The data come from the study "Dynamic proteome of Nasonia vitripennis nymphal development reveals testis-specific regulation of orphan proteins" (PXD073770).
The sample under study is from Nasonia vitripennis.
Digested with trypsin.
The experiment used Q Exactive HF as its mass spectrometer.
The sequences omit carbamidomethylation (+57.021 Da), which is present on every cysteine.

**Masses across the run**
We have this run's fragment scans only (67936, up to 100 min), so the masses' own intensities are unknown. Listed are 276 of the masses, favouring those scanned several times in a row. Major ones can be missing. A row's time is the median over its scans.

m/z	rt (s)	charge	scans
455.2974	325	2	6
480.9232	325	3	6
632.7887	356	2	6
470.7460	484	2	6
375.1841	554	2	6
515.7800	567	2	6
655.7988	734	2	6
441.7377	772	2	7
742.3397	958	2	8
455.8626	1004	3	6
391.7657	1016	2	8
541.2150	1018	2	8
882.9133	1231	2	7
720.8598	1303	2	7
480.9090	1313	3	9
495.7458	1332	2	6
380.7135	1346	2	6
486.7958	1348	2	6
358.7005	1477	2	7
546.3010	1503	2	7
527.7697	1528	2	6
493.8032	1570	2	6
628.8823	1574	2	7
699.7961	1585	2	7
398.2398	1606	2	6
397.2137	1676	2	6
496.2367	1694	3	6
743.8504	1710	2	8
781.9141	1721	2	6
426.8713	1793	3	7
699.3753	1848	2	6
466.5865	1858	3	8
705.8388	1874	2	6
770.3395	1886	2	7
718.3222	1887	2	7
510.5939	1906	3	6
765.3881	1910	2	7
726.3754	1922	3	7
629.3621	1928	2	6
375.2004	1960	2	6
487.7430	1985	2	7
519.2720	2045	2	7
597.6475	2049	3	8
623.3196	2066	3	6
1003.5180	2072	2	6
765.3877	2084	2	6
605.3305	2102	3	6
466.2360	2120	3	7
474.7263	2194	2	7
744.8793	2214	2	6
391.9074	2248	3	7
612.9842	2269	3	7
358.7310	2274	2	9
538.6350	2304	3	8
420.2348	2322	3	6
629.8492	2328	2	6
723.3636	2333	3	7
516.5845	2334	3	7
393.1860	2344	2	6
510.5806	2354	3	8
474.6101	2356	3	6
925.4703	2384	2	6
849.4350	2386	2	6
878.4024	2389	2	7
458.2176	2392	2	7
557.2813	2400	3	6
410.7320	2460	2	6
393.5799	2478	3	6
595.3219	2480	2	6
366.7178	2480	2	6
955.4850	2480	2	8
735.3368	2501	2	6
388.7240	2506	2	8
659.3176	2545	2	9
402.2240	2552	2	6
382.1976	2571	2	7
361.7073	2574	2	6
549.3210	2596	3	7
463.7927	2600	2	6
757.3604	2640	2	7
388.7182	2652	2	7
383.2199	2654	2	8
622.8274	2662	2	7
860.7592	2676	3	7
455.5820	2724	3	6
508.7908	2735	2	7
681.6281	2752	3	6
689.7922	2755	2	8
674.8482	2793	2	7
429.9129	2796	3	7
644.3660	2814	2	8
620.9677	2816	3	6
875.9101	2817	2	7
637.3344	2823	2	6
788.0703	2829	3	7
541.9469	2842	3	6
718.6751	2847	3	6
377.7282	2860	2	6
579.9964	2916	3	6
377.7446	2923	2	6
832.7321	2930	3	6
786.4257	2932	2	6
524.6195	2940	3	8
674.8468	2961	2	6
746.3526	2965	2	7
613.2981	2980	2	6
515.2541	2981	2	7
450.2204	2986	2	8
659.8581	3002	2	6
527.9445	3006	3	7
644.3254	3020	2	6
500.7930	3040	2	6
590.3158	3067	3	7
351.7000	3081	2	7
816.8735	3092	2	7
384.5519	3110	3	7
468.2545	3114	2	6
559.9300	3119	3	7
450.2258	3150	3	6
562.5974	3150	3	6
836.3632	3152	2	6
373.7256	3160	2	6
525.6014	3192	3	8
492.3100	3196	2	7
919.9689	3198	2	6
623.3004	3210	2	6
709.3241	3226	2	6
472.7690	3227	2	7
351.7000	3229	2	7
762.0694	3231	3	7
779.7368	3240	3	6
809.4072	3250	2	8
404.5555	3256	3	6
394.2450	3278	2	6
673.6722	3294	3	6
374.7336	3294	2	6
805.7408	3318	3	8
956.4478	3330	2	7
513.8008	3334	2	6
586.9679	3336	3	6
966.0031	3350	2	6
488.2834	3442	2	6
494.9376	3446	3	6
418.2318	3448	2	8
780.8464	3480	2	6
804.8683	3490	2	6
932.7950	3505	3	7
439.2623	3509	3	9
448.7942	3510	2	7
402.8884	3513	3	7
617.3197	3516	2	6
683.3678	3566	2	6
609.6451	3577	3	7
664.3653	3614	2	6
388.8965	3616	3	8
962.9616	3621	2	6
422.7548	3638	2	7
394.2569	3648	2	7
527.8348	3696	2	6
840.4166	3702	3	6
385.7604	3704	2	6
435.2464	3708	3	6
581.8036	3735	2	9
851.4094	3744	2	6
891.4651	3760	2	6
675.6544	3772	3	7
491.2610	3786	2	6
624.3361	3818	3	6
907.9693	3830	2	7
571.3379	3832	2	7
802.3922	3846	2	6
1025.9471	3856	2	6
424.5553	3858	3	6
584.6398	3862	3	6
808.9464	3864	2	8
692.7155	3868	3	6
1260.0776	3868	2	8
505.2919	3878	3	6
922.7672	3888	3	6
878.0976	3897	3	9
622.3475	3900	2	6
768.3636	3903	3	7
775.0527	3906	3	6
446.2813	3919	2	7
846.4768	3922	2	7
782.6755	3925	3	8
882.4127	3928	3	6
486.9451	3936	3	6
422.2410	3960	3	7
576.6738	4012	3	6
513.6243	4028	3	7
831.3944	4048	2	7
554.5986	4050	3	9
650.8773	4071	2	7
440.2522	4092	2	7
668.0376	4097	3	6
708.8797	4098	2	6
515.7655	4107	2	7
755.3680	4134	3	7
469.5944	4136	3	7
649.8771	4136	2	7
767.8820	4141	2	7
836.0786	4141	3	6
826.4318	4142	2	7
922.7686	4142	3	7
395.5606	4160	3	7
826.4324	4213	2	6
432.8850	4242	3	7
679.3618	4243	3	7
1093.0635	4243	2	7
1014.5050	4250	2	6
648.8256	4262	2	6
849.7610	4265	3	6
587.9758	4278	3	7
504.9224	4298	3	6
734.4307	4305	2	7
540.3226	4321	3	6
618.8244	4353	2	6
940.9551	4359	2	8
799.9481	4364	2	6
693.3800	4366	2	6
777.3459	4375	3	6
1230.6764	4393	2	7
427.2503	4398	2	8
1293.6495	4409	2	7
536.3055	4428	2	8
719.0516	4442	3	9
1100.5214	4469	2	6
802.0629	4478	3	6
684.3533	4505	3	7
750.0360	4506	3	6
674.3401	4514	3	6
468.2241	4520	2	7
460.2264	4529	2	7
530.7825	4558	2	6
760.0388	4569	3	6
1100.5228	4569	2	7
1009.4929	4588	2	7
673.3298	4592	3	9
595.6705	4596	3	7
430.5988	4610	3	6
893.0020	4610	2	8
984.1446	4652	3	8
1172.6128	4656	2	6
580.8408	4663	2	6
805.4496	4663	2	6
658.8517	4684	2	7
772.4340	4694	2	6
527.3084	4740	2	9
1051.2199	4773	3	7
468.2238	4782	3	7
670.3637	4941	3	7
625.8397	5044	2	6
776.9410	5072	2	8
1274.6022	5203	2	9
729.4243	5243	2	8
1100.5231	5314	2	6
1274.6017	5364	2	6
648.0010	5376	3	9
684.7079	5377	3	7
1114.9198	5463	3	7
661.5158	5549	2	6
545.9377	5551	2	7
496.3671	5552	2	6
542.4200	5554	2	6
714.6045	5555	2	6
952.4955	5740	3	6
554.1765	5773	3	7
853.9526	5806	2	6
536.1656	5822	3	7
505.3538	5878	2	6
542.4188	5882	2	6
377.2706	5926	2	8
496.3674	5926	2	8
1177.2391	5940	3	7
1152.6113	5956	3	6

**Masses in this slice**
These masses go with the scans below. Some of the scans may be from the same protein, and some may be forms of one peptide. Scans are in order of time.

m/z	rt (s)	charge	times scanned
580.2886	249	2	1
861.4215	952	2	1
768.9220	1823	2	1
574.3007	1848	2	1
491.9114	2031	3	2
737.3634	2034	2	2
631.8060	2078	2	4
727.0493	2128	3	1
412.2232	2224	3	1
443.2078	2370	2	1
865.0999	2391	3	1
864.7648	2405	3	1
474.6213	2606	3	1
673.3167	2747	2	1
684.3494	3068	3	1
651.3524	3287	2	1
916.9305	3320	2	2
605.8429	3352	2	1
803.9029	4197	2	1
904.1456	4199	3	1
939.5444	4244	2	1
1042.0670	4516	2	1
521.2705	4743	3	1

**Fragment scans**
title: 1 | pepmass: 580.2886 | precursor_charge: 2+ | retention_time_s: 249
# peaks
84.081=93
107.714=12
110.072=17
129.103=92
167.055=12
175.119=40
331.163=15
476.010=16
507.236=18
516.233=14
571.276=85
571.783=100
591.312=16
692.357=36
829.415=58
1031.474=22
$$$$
Top hit: KSDHTSEVTR (confidence 0.99)
Interpreted peaks: 84.081: Imm-K-NH3 | 829.415: y7+ | 175.119: y1+ | 692.357: y6+ | 1031.474: y9+ | 507.236: y9-H2O++ | 110.072: Imm-H | 591.312: y5+ | 331.163: b3+

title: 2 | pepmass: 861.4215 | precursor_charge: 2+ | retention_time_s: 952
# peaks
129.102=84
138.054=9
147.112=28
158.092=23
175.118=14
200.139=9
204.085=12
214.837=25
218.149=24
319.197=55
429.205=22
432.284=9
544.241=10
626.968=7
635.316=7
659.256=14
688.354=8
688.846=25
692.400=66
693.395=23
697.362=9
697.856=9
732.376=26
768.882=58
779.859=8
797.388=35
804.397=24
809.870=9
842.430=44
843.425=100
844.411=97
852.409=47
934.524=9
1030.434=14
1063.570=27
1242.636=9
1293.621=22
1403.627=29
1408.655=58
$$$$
Top hit: NAKDDDENKPYITAK (confidence 0.99)
Interpreted peaks: 129.102: y1-H2O+ | 692.400: y6+ | 768.882: y13++ | 1408.655: y12+ | 319.197: y3+ | 852.409: precursor-H2O++ | 1403.627: b12+ | 147.112: y1+ | 1063.570: y9+ | 804.397: y14++ | 218.149: y2+ | 158.092: a2+ | 429.205: b4+ | 1293.621: y11+ | 1030.434: b9+ | 659.256: b6+ | 544.241: b5+ | 432.284: y4+ | 934.524: y8+ | 200.139: y2-H2O+ | 779.859: b14-NH3++

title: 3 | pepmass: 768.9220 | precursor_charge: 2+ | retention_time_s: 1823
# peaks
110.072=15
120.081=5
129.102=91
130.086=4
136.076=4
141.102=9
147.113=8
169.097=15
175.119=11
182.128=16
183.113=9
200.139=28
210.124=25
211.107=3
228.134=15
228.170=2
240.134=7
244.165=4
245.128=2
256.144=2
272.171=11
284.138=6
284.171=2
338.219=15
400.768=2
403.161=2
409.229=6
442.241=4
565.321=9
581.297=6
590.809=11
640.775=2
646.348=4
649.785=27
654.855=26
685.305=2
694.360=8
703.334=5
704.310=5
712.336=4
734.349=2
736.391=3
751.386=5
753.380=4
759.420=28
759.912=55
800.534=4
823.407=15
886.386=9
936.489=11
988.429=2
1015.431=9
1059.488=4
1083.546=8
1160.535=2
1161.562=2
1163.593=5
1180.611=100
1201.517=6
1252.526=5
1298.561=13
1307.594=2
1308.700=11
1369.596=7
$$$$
Top hit: no peptide assigned
Part of the spectrum fits: QVKPFIEEGVHPR/2 at m/z 768.42, with 175.119: y1+ | 228.134: b2+ | 272.171: y2+ | 409.229: y3+ | 565.321: y5+ | 694.360: y6+ | 823.407: y7+ | 936.489: y8+ | 1180.611: y10+ | 1308.700: y11+

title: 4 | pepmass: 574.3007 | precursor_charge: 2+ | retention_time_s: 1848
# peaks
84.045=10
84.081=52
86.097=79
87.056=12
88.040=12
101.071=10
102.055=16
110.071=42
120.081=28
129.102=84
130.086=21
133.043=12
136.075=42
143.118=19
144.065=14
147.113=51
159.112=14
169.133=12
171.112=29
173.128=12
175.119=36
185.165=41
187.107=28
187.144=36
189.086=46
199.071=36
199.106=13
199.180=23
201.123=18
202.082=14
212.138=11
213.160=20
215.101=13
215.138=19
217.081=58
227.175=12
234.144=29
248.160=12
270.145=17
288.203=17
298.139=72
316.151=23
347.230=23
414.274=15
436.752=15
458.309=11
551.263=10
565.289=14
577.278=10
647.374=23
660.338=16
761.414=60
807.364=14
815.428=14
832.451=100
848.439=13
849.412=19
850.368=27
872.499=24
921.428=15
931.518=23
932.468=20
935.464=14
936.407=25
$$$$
Top hit: DTVANSNVLSK (confidence 0.99)
Interpreted peaks: 832.451: y8+ | 129.102: y1-H2O+ | 86.097: Imm-L/I | 298.139: b3-H2O+ | 761.414: y7+ | 217.081: b2+ | 84.081: Imm-K-NH3 | 147.113: y1+ | 189.086: a2+ | 185.165: VL-CO internal | 199.071: b2-H2O+ | 171.112: VA internal | 234.144: y2+ | 931.518: y9+ | 347.230: y3+ | 316.151: b3+ | 647.374: y6+ | 130.086: y1-NH3+ | 213.160: VL internal | 143.118: VA-CO internal | 201.123: TV internal | 202.082: NS internal | 815.428: y8-NH3+ | 87.056: Imm-N | 173.128: TV-CO internal | 88.040: a1+

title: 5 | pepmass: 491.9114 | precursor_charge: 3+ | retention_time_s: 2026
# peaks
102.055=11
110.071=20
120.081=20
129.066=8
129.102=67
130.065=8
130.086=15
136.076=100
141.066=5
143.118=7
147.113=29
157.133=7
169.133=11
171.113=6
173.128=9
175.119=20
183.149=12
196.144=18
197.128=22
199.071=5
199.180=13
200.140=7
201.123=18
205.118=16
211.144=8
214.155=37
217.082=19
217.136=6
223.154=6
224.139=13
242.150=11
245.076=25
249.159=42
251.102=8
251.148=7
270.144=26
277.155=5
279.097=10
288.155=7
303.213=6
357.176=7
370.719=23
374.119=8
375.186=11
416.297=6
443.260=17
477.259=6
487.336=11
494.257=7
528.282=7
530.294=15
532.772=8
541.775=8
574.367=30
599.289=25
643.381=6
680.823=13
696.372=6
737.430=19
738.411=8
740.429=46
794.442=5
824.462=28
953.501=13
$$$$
Top hit: LYDEESYSAIRK (confidence 0.99)
Interpreted peaks: 136.076: Imm-Y | 129.102: y1-H2O+ | 249.159: a2+ | 574.367: y5+ | 147.113: y1+ | 824.462: y7+ | 599.289: y10++ | 737.430: y6+ | 130.086: y1-NH3+ | 680.823: y11++ | 953.501: y8+ | 102.055: Imm-E | 487.336: y4+ | 374.119: DEE internal | 541.775: y9++ | 532.772: y9-H2O++ | 200.140: y3-NH3++ | 303.213: y2+ | 477.259: y8++ | 416.297: y3+ | 277.155: b2+
Probable co-eluting peptide: QLPLSPAQK/2 at m/z 491.29, with 242.150: b2+ | 443.260: y4+ | 530.294: y5+ | 643.381: y6+ | 740.429: y7+

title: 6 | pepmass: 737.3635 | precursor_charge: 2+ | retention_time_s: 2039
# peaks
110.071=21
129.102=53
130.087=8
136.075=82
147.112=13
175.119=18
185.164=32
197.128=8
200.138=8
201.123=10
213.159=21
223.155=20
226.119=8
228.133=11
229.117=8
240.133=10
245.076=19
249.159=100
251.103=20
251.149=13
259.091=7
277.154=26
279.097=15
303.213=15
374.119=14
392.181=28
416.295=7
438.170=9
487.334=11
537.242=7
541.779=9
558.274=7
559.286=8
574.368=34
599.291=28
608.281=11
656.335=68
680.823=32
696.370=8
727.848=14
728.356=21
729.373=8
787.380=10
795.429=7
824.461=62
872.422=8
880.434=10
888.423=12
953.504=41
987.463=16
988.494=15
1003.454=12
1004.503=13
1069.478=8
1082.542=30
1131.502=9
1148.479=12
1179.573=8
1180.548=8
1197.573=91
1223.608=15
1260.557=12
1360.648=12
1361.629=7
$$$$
The same neutral mass as scan 5, at another charge and at about the same time. The peaks in common include that scan's y3+, y4+, y5+, y7+, y8+, y9++, y10++ and y11++.
Top hit: LYDEESYSAIRK (confidence 0.99)
Interpreted peaks: 249.159: a2+ | 1197.573: y10+ | 136.075: Imm-Y | 824.461: y7+ | 129.102: y1-H2O+ | 953.504: y8+ | 574.368: y5+ | 680.823: y11++ | 1082.542: y9+ | 392.181: b3+ | 599.291: y10++ | 277.154: b2+ | 728.356: precursor-H2O++ | 251.103: SY internal | 245.076: DE internal | 303.213: y2+ | 279.097: YD internal | 374.119: DEE internal | 147.112: y1+ | 1360.648: y11+ | 487.334: y4+ | 541.779: y9++ | 1179.573: y10-H2O+ | 1180.548: y10-NH3+ | 130.087: y1-NH3+ | 416.295: y3+ | 259.091: EE internal

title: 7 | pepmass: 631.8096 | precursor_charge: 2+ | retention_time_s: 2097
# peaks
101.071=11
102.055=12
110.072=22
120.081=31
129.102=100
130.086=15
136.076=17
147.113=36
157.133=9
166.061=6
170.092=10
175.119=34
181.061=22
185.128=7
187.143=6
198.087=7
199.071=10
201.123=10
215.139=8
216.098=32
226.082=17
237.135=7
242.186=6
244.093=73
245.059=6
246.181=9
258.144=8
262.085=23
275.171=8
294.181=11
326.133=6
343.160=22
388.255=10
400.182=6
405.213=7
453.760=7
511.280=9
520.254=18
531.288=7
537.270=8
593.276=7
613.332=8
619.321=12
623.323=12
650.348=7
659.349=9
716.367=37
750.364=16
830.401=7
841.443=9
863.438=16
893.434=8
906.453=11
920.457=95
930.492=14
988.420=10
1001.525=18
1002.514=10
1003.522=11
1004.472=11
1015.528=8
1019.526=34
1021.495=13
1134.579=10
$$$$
Top hit: NEVGFGQEQVR (confidence 0.99)
Interpreted peaks: 920.457: y8+ | 244.093: b2+ | 716.367: y6+ | 175.119: y1+ | 1019.526: y9+ | 216.098: a2+ | 120.081: Imm-F | 343.160: b3+ | 1001.525: y9-H2O+ | 226.082: b2-H2O+ | 863.438: y7+ | 102.055: Imm-E | 101.071: Imm-Q | 659.349: y5+ | 531.288: y4+ | 400.182: b4+ | 326.133: b3-NH3+
Probable co-eluting peptide: KLQNEIDQFK/2 at m/z 631.84, with 147.113: y1+ | 242.186: b2+ | 294.181: y2+ | 537.270: y4+ | 613.332: b5+ | 650.348: y5+ | 841.443: b7+ | 893.434: y7+ | 1021.495: y8+ | 1134.579: y9+

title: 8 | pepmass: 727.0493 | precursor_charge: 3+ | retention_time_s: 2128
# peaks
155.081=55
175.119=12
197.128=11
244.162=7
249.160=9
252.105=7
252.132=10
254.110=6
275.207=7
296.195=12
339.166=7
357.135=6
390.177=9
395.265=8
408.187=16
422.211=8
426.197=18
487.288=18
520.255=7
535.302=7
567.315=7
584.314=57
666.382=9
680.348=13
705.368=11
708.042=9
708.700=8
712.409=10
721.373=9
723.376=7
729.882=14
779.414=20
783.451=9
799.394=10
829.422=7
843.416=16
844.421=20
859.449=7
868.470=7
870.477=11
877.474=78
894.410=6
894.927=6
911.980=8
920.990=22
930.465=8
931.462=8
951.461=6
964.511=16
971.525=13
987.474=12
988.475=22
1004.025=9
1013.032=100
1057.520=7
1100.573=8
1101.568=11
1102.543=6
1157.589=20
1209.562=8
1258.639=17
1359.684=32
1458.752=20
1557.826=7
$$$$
Top hit: GPPSSPVVVTTGETSAKPGSAPR (confidence 0.99)
Interpreted peaks: 1013.032: y21++ | 877.474: y18++ | 584.314: y6+ | 155.081: b2+ | 1359.684: y14+ | 920.990: y19++ | 1157.589: y12+ | 1458.752: y15+ | 779.414: y16++ | 426.197: b5+ | 1258.639: y13+ | 964.511: y20++ | 408.187: b5-H2O+ | 729.882: y15++ | 680.348: y14++ | 971.525: y10+ | 296.195: PVV internal | 175.119: y1+ | 870.477: y9+ | 197.128: PV internal | 712.409: y7+ | 252.132: b3+ | 1004.025: y21-H2O++ | 783.451: y8+ | 721.373: precursor-NH3+++ | 708.042: y22+++ | 395.265: PVVV internal | 1100.573: y11+ | 911.980: y19-H2O++ | 1557.826: y16+ | 339.166: b4+ | 567.315: PSSPVV internal | 868.470: y18-H2O++

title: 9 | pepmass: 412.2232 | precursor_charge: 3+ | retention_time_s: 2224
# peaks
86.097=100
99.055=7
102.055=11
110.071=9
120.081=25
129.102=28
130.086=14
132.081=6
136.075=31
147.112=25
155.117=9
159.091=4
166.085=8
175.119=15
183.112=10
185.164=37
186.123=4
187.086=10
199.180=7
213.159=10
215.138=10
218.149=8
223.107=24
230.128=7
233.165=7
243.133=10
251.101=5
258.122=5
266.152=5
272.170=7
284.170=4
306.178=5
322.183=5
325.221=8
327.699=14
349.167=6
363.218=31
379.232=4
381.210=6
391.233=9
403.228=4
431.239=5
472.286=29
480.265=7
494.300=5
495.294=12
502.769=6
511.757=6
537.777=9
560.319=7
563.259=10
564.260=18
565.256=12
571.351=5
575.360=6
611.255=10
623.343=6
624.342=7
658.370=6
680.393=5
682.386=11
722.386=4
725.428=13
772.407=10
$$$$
Top hit: IVSYNVQFHK (confidence 0.99)
Interpreted peaks: 86.097: Imm-L/I | 185.164: a2+ | 136.075: Imm-Y | 129.102: y1-H2O+ | 120.081: Imm-F | 147.112: y1+ | 130.086: y1-NH3+ | 213.159: b2+ | 772.407: y6+ | 110.071: Imm-H | 658.370: y5+ | 511.757: y8++ | 431.239: y3+ | 284.170: y2+

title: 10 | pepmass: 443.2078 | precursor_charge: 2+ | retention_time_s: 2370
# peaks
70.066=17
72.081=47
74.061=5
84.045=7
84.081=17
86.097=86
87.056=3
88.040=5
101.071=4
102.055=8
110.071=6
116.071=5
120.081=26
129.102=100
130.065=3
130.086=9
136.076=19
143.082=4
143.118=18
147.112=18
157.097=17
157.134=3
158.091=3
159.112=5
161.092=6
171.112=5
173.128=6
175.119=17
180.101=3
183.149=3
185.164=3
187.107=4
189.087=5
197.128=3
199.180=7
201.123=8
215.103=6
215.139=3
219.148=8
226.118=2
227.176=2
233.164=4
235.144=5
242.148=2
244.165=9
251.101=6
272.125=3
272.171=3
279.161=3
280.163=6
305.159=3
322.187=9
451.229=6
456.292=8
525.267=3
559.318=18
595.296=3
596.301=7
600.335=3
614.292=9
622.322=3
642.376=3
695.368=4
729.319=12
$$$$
Top hit: GVDYEFR (confidence 0.99)
Interpreted peaks: 129.102: a2+ | 72.081: Imm-V | 120.081: Imm-F | 136.076: Imm-Y | 157.097: b2+ | 175.119: y1+ | 729.319: y5+ | 322.187: y2+ | 614.292: y4+ | 102.055: Imm-E | 84.045: Imm-E-H2O | 215.103: VD internal | 451.229: y3+ | 88.040: Imm-D | 187.107: VD-CO internal | 158.091: y1-NH3+ | 272.125: b3+ | 305.159: y2-NH3+

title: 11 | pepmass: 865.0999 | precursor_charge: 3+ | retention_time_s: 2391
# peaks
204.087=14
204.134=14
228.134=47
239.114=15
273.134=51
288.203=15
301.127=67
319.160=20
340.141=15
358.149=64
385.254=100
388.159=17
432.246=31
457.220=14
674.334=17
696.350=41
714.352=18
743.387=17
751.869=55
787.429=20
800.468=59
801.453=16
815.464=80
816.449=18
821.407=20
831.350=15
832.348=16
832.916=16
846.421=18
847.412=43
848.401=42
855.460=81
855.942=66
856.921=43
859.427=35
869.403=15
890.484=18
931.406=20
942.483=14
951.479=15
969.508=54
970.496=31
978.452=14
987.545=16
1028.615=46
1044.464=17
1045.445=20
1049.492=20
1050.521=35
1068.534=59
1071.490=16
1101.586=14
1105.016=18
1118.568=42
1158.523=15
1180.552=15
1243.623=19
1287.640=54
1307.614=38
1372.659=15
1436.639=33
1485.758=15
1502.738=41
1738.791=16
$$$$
Top hit: GYHVHVQEVSEETKNQLNDPIR as its M+1 isotope (confidence 0.90)
Interpreted peaks: 385.254: y3+ | 855.460: y7+ | 358.149: b3+ | 1068.534: y18++ | 969.508: y8+ | 821.407: b7+ | 288.203: y2+ | 869.403: b15++ | 340.141: b3-H2O+ | 457.220: b4+

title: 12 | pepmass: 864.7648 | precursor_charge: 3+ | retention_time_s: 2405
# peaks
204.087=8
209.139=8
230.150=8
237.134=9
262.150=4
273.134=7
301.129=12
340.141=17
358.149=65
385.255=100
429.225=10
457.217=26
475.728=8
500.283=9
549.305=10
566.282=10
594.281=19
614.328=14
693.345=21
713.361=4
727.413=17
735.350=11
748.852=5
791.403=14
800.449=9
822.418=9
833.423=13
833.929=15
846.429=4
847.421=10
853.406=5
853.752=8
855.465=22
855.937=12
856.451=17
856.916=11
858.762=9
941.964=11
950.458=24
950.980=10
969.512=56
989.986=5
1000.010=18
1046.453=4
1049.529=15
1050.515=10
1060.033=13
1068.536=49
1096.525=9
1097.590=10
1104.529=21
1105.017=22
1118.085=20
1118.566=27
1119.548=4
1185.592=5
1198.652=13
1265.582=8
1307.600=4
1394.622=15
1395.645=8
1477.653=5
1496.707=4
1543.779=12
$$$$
Top hit: GYHVHVQEVSEETKNQLNDPIR (confidence 0.99)
Interpreted peaks: 385.255: y3+ | 358.149: b3+ | 969.512: y8+ | 1068.536: y18++ | 457.217: b4+ | 950.458: b8+ | 855.465: y7+ | 693.345: b6+ | 1104.529: b19++ | 1118.085: y19++ | 594.281: b5+ | 1000.010: y17++ | 340.141: b3-H2O+ | 727.413: y6+ | 1049.529: b9+ | 1394.622: b12+ | 791.403: y20+++ | 614.328: y5+ | 1060.033: y18-NH3++ | 1198.652: y10+ | 1543.779: y13+ | 301.129: YH internal | 941.964: y16-NH3++ | 1097.590: y9+ | 566.282: a5+ | 549.305: y9++ | 429.225: a4+ | 237.134: HV internal | 858.762: precursor-H2O+++ | 500.283: y4+ | 230.150: TK internal | 475.728: b8++ | 1265.582: b11+ | 209.139: HV-CO internal | 273.134: YH-CO internal | 1477.653: b13-H2O+ | 989.986: b17++

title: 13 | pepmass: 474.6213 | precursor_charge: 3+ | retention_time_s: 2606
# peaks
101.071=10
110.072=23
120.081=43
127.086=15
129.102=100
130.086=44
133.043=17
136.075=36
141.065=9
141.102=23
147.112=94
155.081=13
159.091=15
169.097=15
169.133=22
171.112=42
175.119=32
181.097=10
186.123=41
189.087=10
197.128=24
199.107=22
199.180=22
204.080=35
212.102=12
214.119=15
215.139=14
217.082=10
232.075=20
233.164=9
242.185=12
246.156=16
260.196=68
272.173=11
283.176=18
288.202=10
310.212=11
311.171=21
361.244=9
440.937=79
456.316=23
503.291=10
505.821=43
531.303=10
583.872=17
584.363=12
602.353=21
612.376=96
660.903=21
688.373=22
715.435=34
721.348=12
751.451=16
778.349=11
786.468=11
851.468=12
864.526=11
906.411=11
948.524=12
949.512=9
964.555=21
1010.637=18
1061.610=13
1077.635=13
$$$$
Top hit: TPGGVPSRPSLIIK (confidence 0.90)
Interpreted peaks: 129.102: y1-H2O+ | 612.376: y12++ | 147.112: y1+ | 440.937: y13+++ | 260.196: y2+ | 130.086: y1-NH3+ | 505.821: y9++ | 171.112: a2+ | 199.107: b2+ | 311.171: PGGV internal | 660.903: y13++ | 1010.637: y9+ | 583.872: y11++ | 214.119: GGV internal | 212.102: PGG internal | 242.185: y2-H2O+ | 181.097: b2-H2O+

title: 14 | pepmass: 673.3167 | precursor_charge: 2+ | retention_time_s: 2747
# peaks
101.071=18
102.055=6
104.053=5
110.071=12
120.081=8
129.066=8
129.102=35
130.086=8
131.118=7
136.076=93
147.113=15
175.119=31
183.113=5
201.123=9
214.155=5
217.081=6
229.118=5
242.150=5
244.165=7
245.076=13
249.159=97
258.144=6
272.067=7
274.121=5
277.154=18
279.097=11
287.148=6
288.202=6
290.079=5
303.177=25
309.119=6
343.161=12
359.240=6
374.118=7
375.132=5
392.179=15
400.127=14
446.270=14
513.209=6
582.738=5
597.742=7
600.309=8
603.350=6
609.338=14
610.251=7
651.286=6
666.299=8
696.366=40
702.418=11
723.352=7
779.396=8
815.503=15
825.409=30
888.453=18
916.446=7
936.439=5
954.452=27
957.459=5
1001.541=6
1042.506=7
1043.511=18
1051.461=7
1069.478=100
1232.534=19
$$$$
Relative to scan 5, the neutral mass is about 128.09 Da lighter. Recurring here: scan 5's b2+. Moved by the same mass: scan 5's y2+ to 175.119 (y1+ here), y3+ to 288.202 (y2+ here), y4+ to 359.240 (y3+ here), y5+ to 446.270 (y4+ here), y6+ to 609.338 (y5+ here).
Top hit: LYDEESYSAIR (confidence 0.99)
Interpreted peaks: 1069.478: y9+ | 249.159: a2+ | 136.076: Imm-Y | 696.366: y6+ | 175.119: y1+ | 825.409: y7+ | 954.452: y8+ | 1232.534: y10+ | 277.154: b2+ | 392.179: b3+ | 609.338: y5+ | 446.270: y4+ | 245.076: DE internal | 279.097: YD internal | 1051.461: y9-H2O+ | 374.118: DEE internal | 288.202: y2+ | 102.055: Imm-E | 217.081: ES internal | 359.240: y3+ | 936.439: y8-H2O+

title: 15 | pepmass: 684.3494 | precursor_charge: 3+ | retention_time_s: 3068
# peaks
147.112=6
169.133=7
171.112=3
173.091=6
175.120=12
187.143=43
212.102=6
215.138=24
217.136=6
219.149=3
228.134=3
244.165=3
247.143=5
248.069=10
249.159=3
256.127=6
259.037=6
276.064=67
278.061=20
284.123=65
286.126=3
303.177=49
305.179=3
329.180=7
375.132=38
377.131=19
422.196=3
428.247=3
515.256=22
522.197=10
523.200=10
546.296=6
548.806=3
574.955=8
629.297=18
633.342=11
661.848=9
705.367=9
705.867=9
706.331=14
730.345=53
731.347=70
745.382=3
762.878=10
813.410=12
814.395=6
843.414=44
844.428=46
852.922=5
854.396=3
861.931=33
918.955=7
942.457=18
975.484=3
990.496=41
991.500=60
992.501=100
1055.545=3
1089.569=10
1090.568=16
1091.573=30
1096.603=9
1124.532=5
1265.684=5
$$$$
Top hit: TLNPTDSGPLIVHCSAGVGR (confidence 0.99)
Interpreted peaks: 187.143: a2+ | 861.931: y17++ | 1091.573: b11-H2O+ | 215.138: b2+ | 942.457: y9+ | 706.331: y7+ | 175.120: y1+ | 813.410: y16++ | 633.342: y12++ | 762.878: y15++ | 705.867: y14++ 13C | 705.367: y14++ | 661.848: y13++ | 574.955: y17+++ | 918.955: y18++ | 329.180: b3+ | 546.296: y6+ | 1265.684: y12+ | 852.922: y17-H2O++ | 422.196: y8++ | 1055.545: y10+ | 228.134: AGV internal | 975.484: y19++
Probable co-eluting peptide: DCVFITNPDQR/2 at m/z 682.82, with 276.064: b2+ | 303.177: y2+ | 375.132: b3+ | 515.256: y4+ | 522.197: b4+ | 629.297: y5+ | 730.345: y6+ | 990.496: y8+ | 1089.569: y9+

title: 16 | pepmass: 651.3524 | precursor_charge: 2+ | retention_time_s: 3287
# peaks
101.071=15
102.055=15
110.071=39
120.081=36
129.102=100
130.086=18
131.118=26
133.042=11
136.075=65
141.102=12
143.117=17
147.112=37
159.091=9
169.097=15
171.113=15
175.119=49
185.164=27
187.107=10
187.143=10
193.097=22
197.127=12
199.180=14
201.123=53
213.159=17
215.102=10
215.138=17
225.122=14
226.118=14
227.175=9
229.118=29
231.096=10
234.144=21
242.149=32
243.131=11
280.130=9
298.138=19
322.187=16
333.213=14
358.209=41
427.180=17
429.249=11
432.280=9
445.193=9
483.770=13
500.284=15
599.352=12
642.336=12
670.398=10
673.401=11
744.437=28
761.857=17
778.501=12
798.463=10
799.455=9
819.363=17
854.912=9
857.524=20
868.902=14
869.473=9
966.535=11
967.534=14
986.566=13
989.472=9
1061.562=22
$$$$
Top hit: (ac)-ATTELAEQLKR (confidence 0.80); or none of these (confidence 0.20)
Interpreted peaks: 175.119: y1+ | 744.437: y6+ | 857.524: y7+ | 298.138: b3-H2O+ | 427.180: b4-H2O+ | 101.071: Imm-Q | 102.055: Imm-E | 986.566: y8+ | 673.401: y5+ | 215.102: b2+ | 187.107: a2+ | 445.193: b4+

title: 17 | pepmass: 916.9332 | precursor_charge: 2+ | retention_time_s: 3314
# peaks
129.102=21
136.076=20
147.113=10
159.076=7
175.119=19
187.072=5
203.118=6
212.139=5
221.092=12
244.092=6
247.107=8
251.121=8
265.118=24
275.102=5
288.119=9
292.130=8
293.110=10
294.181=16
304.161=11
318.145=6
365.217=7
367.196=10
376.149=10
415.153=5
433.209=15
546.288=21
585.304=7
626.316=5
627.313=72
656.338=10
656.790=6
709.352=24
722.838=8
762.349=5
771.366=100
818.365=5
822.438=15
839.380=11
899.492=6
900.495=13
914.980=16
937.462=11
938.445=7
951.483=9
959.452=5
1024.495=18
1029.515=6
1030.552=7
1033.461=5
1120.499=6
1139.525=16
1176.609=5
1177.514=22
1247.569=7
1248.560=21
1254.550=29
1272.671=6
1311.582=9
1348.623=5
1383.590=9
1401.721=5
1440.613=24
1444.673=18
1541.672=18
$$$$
Top hit: YGAPPVAGSGYADPYGYK (confidence 0.90)
Interpreted peaks: 771.366: y15++ | 627.313: y5+ | 1177.514: y11+ | 1248.560: y12+ | 129.102: y1-H2O+ | 136.076: Imm-Y | 1444.673: y14+ | 294.181: PPV internal | 221.092: b2+ | 376.149: DPY internal | 367.196: y3+ | 656.338: b7+ | 147.113: y1+ | 292.130: b3+ | 722.838: y14++ | 365.217: APPV internal | 585.304: b6+ | 318.145: PYG internal | 1120.499: y10+ | 1033.461: y9+
Probable co-eluting peptide: EYTGEDDSDLYLEER/2 at m/z 917.39, with 175.119: y1+ | 293.110: b2+ | 304.161: y2+ | 546.288: y4+ | 709.352: y5+ | 822.438: y6+ | 937.462: y7+ | 1024.495: y8+ | 1139.525: y9+ | 1254.550: y10+ | 1383.590: y11+ | 1440.613: y12+

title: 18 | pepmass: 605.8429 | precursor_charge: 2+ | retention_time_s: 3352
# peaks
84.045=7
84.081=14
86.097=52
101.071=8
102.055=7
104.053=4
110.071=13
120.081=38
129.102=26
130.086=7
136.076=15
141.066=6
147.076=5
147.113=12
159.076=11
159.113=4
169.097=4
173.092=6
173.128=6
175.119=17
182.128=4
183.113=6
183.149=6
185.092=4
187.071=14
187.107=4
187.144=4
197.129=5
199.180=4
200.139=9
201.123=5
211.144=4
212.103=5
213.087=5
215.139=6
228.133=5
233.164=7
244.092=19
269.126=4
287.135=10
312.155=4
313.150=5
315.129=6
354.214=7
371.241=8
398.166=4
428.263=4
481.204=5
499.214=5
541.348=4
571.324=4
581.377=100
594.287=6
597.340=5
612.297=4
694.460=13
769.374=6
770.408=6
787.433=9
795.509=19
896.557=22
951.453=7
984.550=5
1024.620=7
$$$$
Top hit: GEGATTIPLPVR (confidence 0.99)
Interpreted peaks: 581.377: y5+ | 86.097: Imm-L/I | 896.557: y8+ | 244.092: b3+ | 795.509: y7+ | 175.119: y1+ | 187.071: b2+ | 694.460: y6+ | 159.076: a2+ | 287.135: a4+ | 371.241: y3+ | 84.045: Imm-E-H2O | 354.214: y3-NH3+ | 1024.620: y10+ | 102.055: Imm-E | 183.149: IP-CO internal | 215.139: TI internal | 173.092: AT internal | 315.129: b4+ | 197.129: PV internal | 499.214: b6-H2O+ | 612.297: b7-H2O+ | 187.144: TI-CO internal | 398.166: b5-H2O+ | 211.144: IP internal

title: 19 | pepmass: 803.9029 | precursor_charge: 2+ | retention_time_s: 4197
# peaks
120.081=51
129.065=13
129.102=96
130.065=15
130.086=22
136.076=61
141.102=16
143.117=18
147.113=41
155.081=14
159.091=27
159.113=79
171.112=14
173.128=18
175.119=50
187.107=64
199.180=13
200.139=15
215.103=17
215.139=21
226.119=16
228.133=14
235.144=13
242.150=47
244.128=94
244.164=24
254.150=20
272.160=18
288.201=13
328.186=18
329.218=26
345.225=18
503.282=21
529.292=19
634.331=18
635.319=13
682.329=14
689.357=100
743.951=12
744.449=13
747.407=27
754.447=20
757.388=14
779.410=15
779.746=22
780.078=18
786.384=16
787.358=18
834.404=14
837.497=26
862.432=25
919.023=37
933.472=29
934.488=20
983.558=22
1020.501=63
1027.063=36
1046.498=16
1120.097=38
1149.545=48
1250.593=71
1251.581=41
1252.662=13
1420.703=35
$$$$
Top hit: SVGLTESADLMNLEK (confidence 0.99)
Interpreted peaks: 129.102: y1-H2O+ | 244.128: b3+ | 159.113: a2+ | 1250.593: y11+ | 187.107: b2+ | 1020.501: y9+ | 1149.545: y10+ | 147.113: y1+ | 1420.703: y13+ | 933.472: y8+ | 747.407: y6+ | 862.432: y7+ | 130.086: y1-NH3+ | 503.282: y4+ | 254.150: GLT-H2O internal | 272.160: GLT internal | 226.119: b3-H2O+

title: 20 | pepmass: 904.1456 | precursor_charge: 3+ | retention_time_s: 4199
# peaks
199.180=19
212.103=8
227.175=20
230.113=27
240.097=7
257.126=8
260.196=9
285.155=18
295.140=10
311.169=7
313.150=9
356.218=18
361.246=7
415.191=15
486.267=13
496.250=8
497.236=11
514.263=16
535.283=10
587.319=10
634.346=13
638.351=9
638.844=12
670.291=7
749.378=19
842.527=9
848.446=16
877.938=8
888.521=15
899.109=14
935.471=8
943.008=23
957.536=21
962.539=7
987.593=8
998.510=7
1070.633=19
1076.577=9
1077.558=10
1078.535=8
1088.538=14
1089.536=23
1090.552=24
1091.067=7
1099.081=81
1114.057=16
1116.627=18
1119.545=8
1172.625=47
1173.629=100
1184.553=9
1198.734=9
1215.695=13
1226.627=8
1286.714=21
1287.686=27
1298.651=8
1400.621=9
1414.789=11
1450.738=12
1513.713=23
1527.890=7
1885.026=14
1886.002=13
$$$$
Top hit: TQQGVPSQPEMLQAVEVGENKVTLK (confidence 0.90)
Interpreted peaks: 1099.081: y20++ | 230.113: b2+ | 1090.552: y20-NH3++ | 943.008: y17++ | 1286.714: y12+ | 285.155: QGV internal | 1116.627: y10+ | 514.263: b5+ | 888.521: y8+ | 415.191: b4+ | 1885.026: y17+ | 1215.695: y11+ | 486.267: a5+ | 1414.789: y13+ | 497.236: b5-NH3+ | 295.140: PSQ-H2O internal | 260.196: y2+ | 313.150: PSQ internal | 496.250: b5-H2O+ | 212.103: b2-H2O+ | 987.593: y9+ | 1527.890: y14+ | 670.291: PSQPEM internal | 361.246: y3+ | 998.510: y18-NH3++

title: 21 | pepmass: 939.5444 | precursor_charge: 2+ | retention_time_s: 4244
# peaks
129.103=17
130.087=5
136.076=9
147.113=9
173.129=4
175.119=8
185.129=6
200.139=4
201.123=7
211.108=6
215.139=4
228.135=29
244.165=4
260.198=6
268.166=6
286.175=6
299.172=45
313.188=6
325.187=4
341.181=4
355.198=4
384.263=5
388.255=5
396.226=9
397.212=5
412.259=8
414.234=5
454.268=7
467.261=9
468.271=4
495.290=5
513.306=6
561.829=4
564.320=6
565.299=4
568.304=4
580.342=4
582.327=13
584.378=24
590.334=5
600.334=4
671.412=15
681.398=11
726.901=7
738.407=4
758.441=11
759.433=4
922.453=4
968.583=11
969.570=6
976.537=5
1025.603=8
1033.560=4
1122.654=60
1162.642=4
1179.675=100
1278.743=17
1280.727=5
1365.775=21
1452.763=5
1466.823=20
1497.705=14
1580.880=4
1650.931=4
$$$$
Top hit: VQALTSVGPGPLSSPVQIK (confidence 0.90)
Interpreted peaks: 1179.675: y12+ | 1122.654: y11+ | 299.172: b3+ | 228.135: b2+ | 584.378: y5+ | 1365.775: y14+ | 1466.823: y15+ | 1278.743: y13+ | 129.103: y1-H2O+ | 671.412: y6+ | 582.327: b6-H2O+ | 681.398: b7-H2O+ | 968.583: y9+ | 758.441: y7+ | 147.113: y1+ | 412.259: b4+ | 1025.603: y10+ | 201.123: LS internal | 260.198: y2+ | 313.188: QAL internal | 513.306: b5+ | 268.166: GPL internal | 211.108: b2-NH3+ | 185.129: AL internal | 286.175: ALT internal | 384.263: a4+ | 388.255: y3+ | 590.334: y12++ | 495.290: b5-H2O+ | 414.234: QALT internal | 130.087: y1-NH3+ | 600.334: b6+ | 738.407: b8-H2O+ | 1650.931: y17+ | 173.129: LS-CO internal | 325.187: PVQ internal | 200.139: a2+ | 355.198: GPLS internal | 1162.642: y12-NH3+ | 215.139: LT internal | 341.181: SVGP internal | 561.829: y11++

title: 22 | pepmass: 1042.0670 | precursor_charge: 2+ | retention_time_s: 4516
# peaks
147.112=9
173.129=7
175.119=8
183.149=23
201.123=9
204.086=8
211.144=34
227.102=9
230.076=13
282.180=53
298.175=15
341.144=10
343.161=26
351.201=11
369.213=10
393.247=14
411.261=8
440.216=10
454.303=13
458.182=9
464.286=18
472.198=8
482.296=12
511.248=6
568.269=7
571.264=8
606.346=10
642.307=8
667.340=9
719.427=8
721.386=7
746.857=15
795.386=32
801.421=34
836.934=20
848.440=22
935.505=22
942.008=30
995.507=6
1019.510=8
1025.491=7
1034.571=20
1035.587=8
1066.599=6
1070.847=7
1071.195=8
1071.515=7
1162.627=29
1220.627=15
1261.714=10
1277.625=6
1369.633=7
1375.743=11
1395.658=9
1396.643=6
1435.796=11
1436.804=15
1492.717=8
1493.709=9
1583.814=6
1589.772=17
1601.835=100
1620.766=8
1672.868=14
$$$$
Top hit: SLPLAPENVQVSEITATSVK (confidence 0.99)
Interpreted peaks: 1601.835: y15+ | 282.180: PLA internal | 211.144: LP internal | 801.421: y15++ | 942.008: y18++ | 1162.627: y11+ | 343.161: ENV internal | 183.149: LP-CO internal | 935.505: y9+ | 836.934: y16++ | 1034.571: y10+ | 464.286: b5-H2O+ | 298.175: b3+ | 1672.868: y16+ | 393.247: b4-H2O+ | 454.303: a5+ | 482.296: b5+ | 1375.743: y13+ | 440.216: PENV internal | 341.144: PEN internal | 606.346: y6+ | 1261.714: y12+ | 227.102: PE internal | 201.123: b2+ | 667.340: PENVQV internal | 147.112: y1+ | 411.261: b4+ | 719.427: y7+ | 173.129: a2+ | 568.269: PENVQ internal | 1583.814: y15-H2O+

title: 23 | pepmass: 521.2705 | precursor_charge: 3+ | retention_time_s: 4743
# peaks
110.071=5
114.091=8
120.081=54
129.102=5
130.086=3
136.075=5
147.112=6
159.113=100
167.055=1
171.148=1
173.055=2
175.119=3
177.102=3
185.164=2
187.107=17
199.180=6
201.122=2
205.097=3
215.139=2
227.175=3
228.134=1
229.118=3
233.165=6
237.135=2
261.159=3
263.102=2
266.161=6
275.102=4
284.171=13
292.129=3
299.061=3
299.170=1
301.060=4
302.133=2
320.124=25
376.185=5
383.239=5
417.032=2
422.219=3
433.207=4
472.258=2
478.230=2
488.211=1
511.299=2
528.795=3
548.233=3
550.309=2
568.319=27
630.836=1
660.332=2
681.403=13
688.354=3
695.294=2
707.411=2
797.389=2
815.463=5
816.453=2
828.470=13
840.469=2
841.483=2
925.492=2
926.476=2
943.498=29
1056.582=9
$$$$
Top hit: SVDGFIDFIGQVHK (confidence 0.99)
Interpreted peaks: 159.113: a2+ | 120.081: Imm-F | 943.498: y8+ | 568.319: y5+ | 320.124: DGF internal | 187.107: b2+ | 681.403: y6+ | 284.171: y2+ | 828.470: y7+ | 1056.582: y9+ | 147.112: y1+ | 233.165: FI-CO internal | 266.161: y2-H2O+ | 383.239: y3+ | 376.185: FID internal | 129.102: y1-H2O+ | 110.071: Imm-H | 433.207: DGFI internal | 130.086: y1-NH3+ | 229.118: ID internal | 261.159: FI internal | 688.354: y12++ | 528.795: y9++ | 205.097: GF internal | 177.102: GF-CO internal | 925.492: y8-H2O+ | 511.299: y4+ | 926.476: y8-NH3+ | 237.135: VH internal | 173.055: DG internal | 201.122: ID-CO internal | 472.258: y8++ | 263.102: DF internal | 302.133: b3+ | 488.211: b5-H2O+ | 228.134: QV internal | 630.836: y11++ | 299.170: IGQ internal

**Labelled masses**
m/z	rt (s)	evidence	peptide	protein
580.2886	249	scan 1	KSDHTSEVTR	protein-tyrosine-phosphatase (A0A7M7QVY5)
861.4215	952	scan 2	NAKDDDENKPYITAK	protein-tyrosine-phosphatase (A0A7M7QVY5)
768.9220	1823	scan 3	unassigned	-
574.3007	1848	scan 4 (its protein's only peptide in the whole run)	DTVANSNVLSK	Non-canonical purine NTP phosphatase/PRRC1 domain-containing protein (A0A7M7Q4F1) (rests on one peptide)
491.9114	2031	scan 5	LYDEESYSAIRK	Translocon-associated protein subunit delta (A0A7M7G9P2)
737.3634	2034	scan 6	LYDEESYSAIRK	Translocon-associated protein subunit delta (A0A7M7G9P2)
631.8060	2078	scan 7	NEVGFGQEQVR	protein-tyrosine-phosphatase (A0A7M7QVY5)
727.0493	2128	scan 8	GPPSSPVVVTTGETSAKPGSAPR	protein-tyrosine-phosphatase (A0A7M7QVY5)
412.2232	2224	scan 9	IVSYNVQFHK	protein-tyrosine-phosphatase (A0A7M7QVY5)
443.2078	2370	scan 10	GVDYEFR	protein-tyrosine-phosphatase (A0A7M7QVY5)
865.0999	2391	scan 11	GYHVHVQEVSEETKNQLNDPIR as its M+1 isotope	protein-tyrosine-phosphatase (A0A7M7QVY5)
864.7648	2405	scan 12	GYHVHVQEVSEETKNQLNDPIR	protein-tyrosine-phosphatase (A0A7M7QVY5)
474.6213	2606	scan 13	TPGGVPSRPSLIIK	protein-tyrosine-phosphatase (A0A7M7QVY5)
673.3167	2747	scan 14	LYDEESYSAIR	Translocon-associated protein subunit delta (A0A7M7G9P2)
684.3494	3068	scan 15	TLNPTDSGPLIVHCSAGVGR	protein-tyrosine-phosphatase (A0A7M7QVY5)
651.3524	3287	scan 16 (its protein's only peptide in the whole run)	(ac)-ATTELAEQLKR (uncertain)	HEAT repeat-containing protein 1 (A0A7M7G564), if the peptide is right (rests on one peptide)
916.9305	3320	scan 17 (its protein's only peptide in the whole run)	YGAPPVAGSGYADPYGYK	Uncharacterized protein (A0A7M7H9N9) (rests on one peptide)
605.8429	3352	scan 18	GEGATTIPLPVR	protein-tyrosine-phosphatase (A0A7M7QVY5)
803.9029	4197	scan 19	SVGLTESADLMNLEK	protein-tyrosine-phosphatase (A0A7M7QVY5)
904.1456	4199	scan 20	TQQGVPSQPEMLQAVEVGENKVTLK	protein-tyrosine-phosphatase (A0A7M7QVY5)
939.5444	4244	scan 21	VQALTSVGPGPLSSPVQIK	protein-tyrosine-phosphatase (A0A7M7QVY5)
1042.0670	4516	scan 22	SLPLAPENVQVSEITATSVK	protein-tyrosine-phosphatase (A0A7M7QVY5)
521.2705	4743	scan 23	SVDGFIDFIGQVHK	protein-tyrosine-phosphatase (A0A7M7QVY5)

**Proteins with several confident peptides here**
- Scans 1, 2, 7, 8, 9, 10, 11, 12, 13, 15, 18, 19, 20, 21, 22 and 23: 15 peptides of protein-tyrosine-phosphatase (A0A7M7QVY5). These scans cover residues 331-350, 412-434, 504-547, 606-617, 759-780, 825-838, 898-904, 909-919, 961-980, 1077-1091, 1295-1309, 1683-1702 and 1958-1971 of its 2054 residues.
- Scans 5, 6 and 14: 2 peptides of Translocon-associated protein subunit delta (100115407, A0A7M7G9P2). These scans cover residues 102-113 of its 169 residues.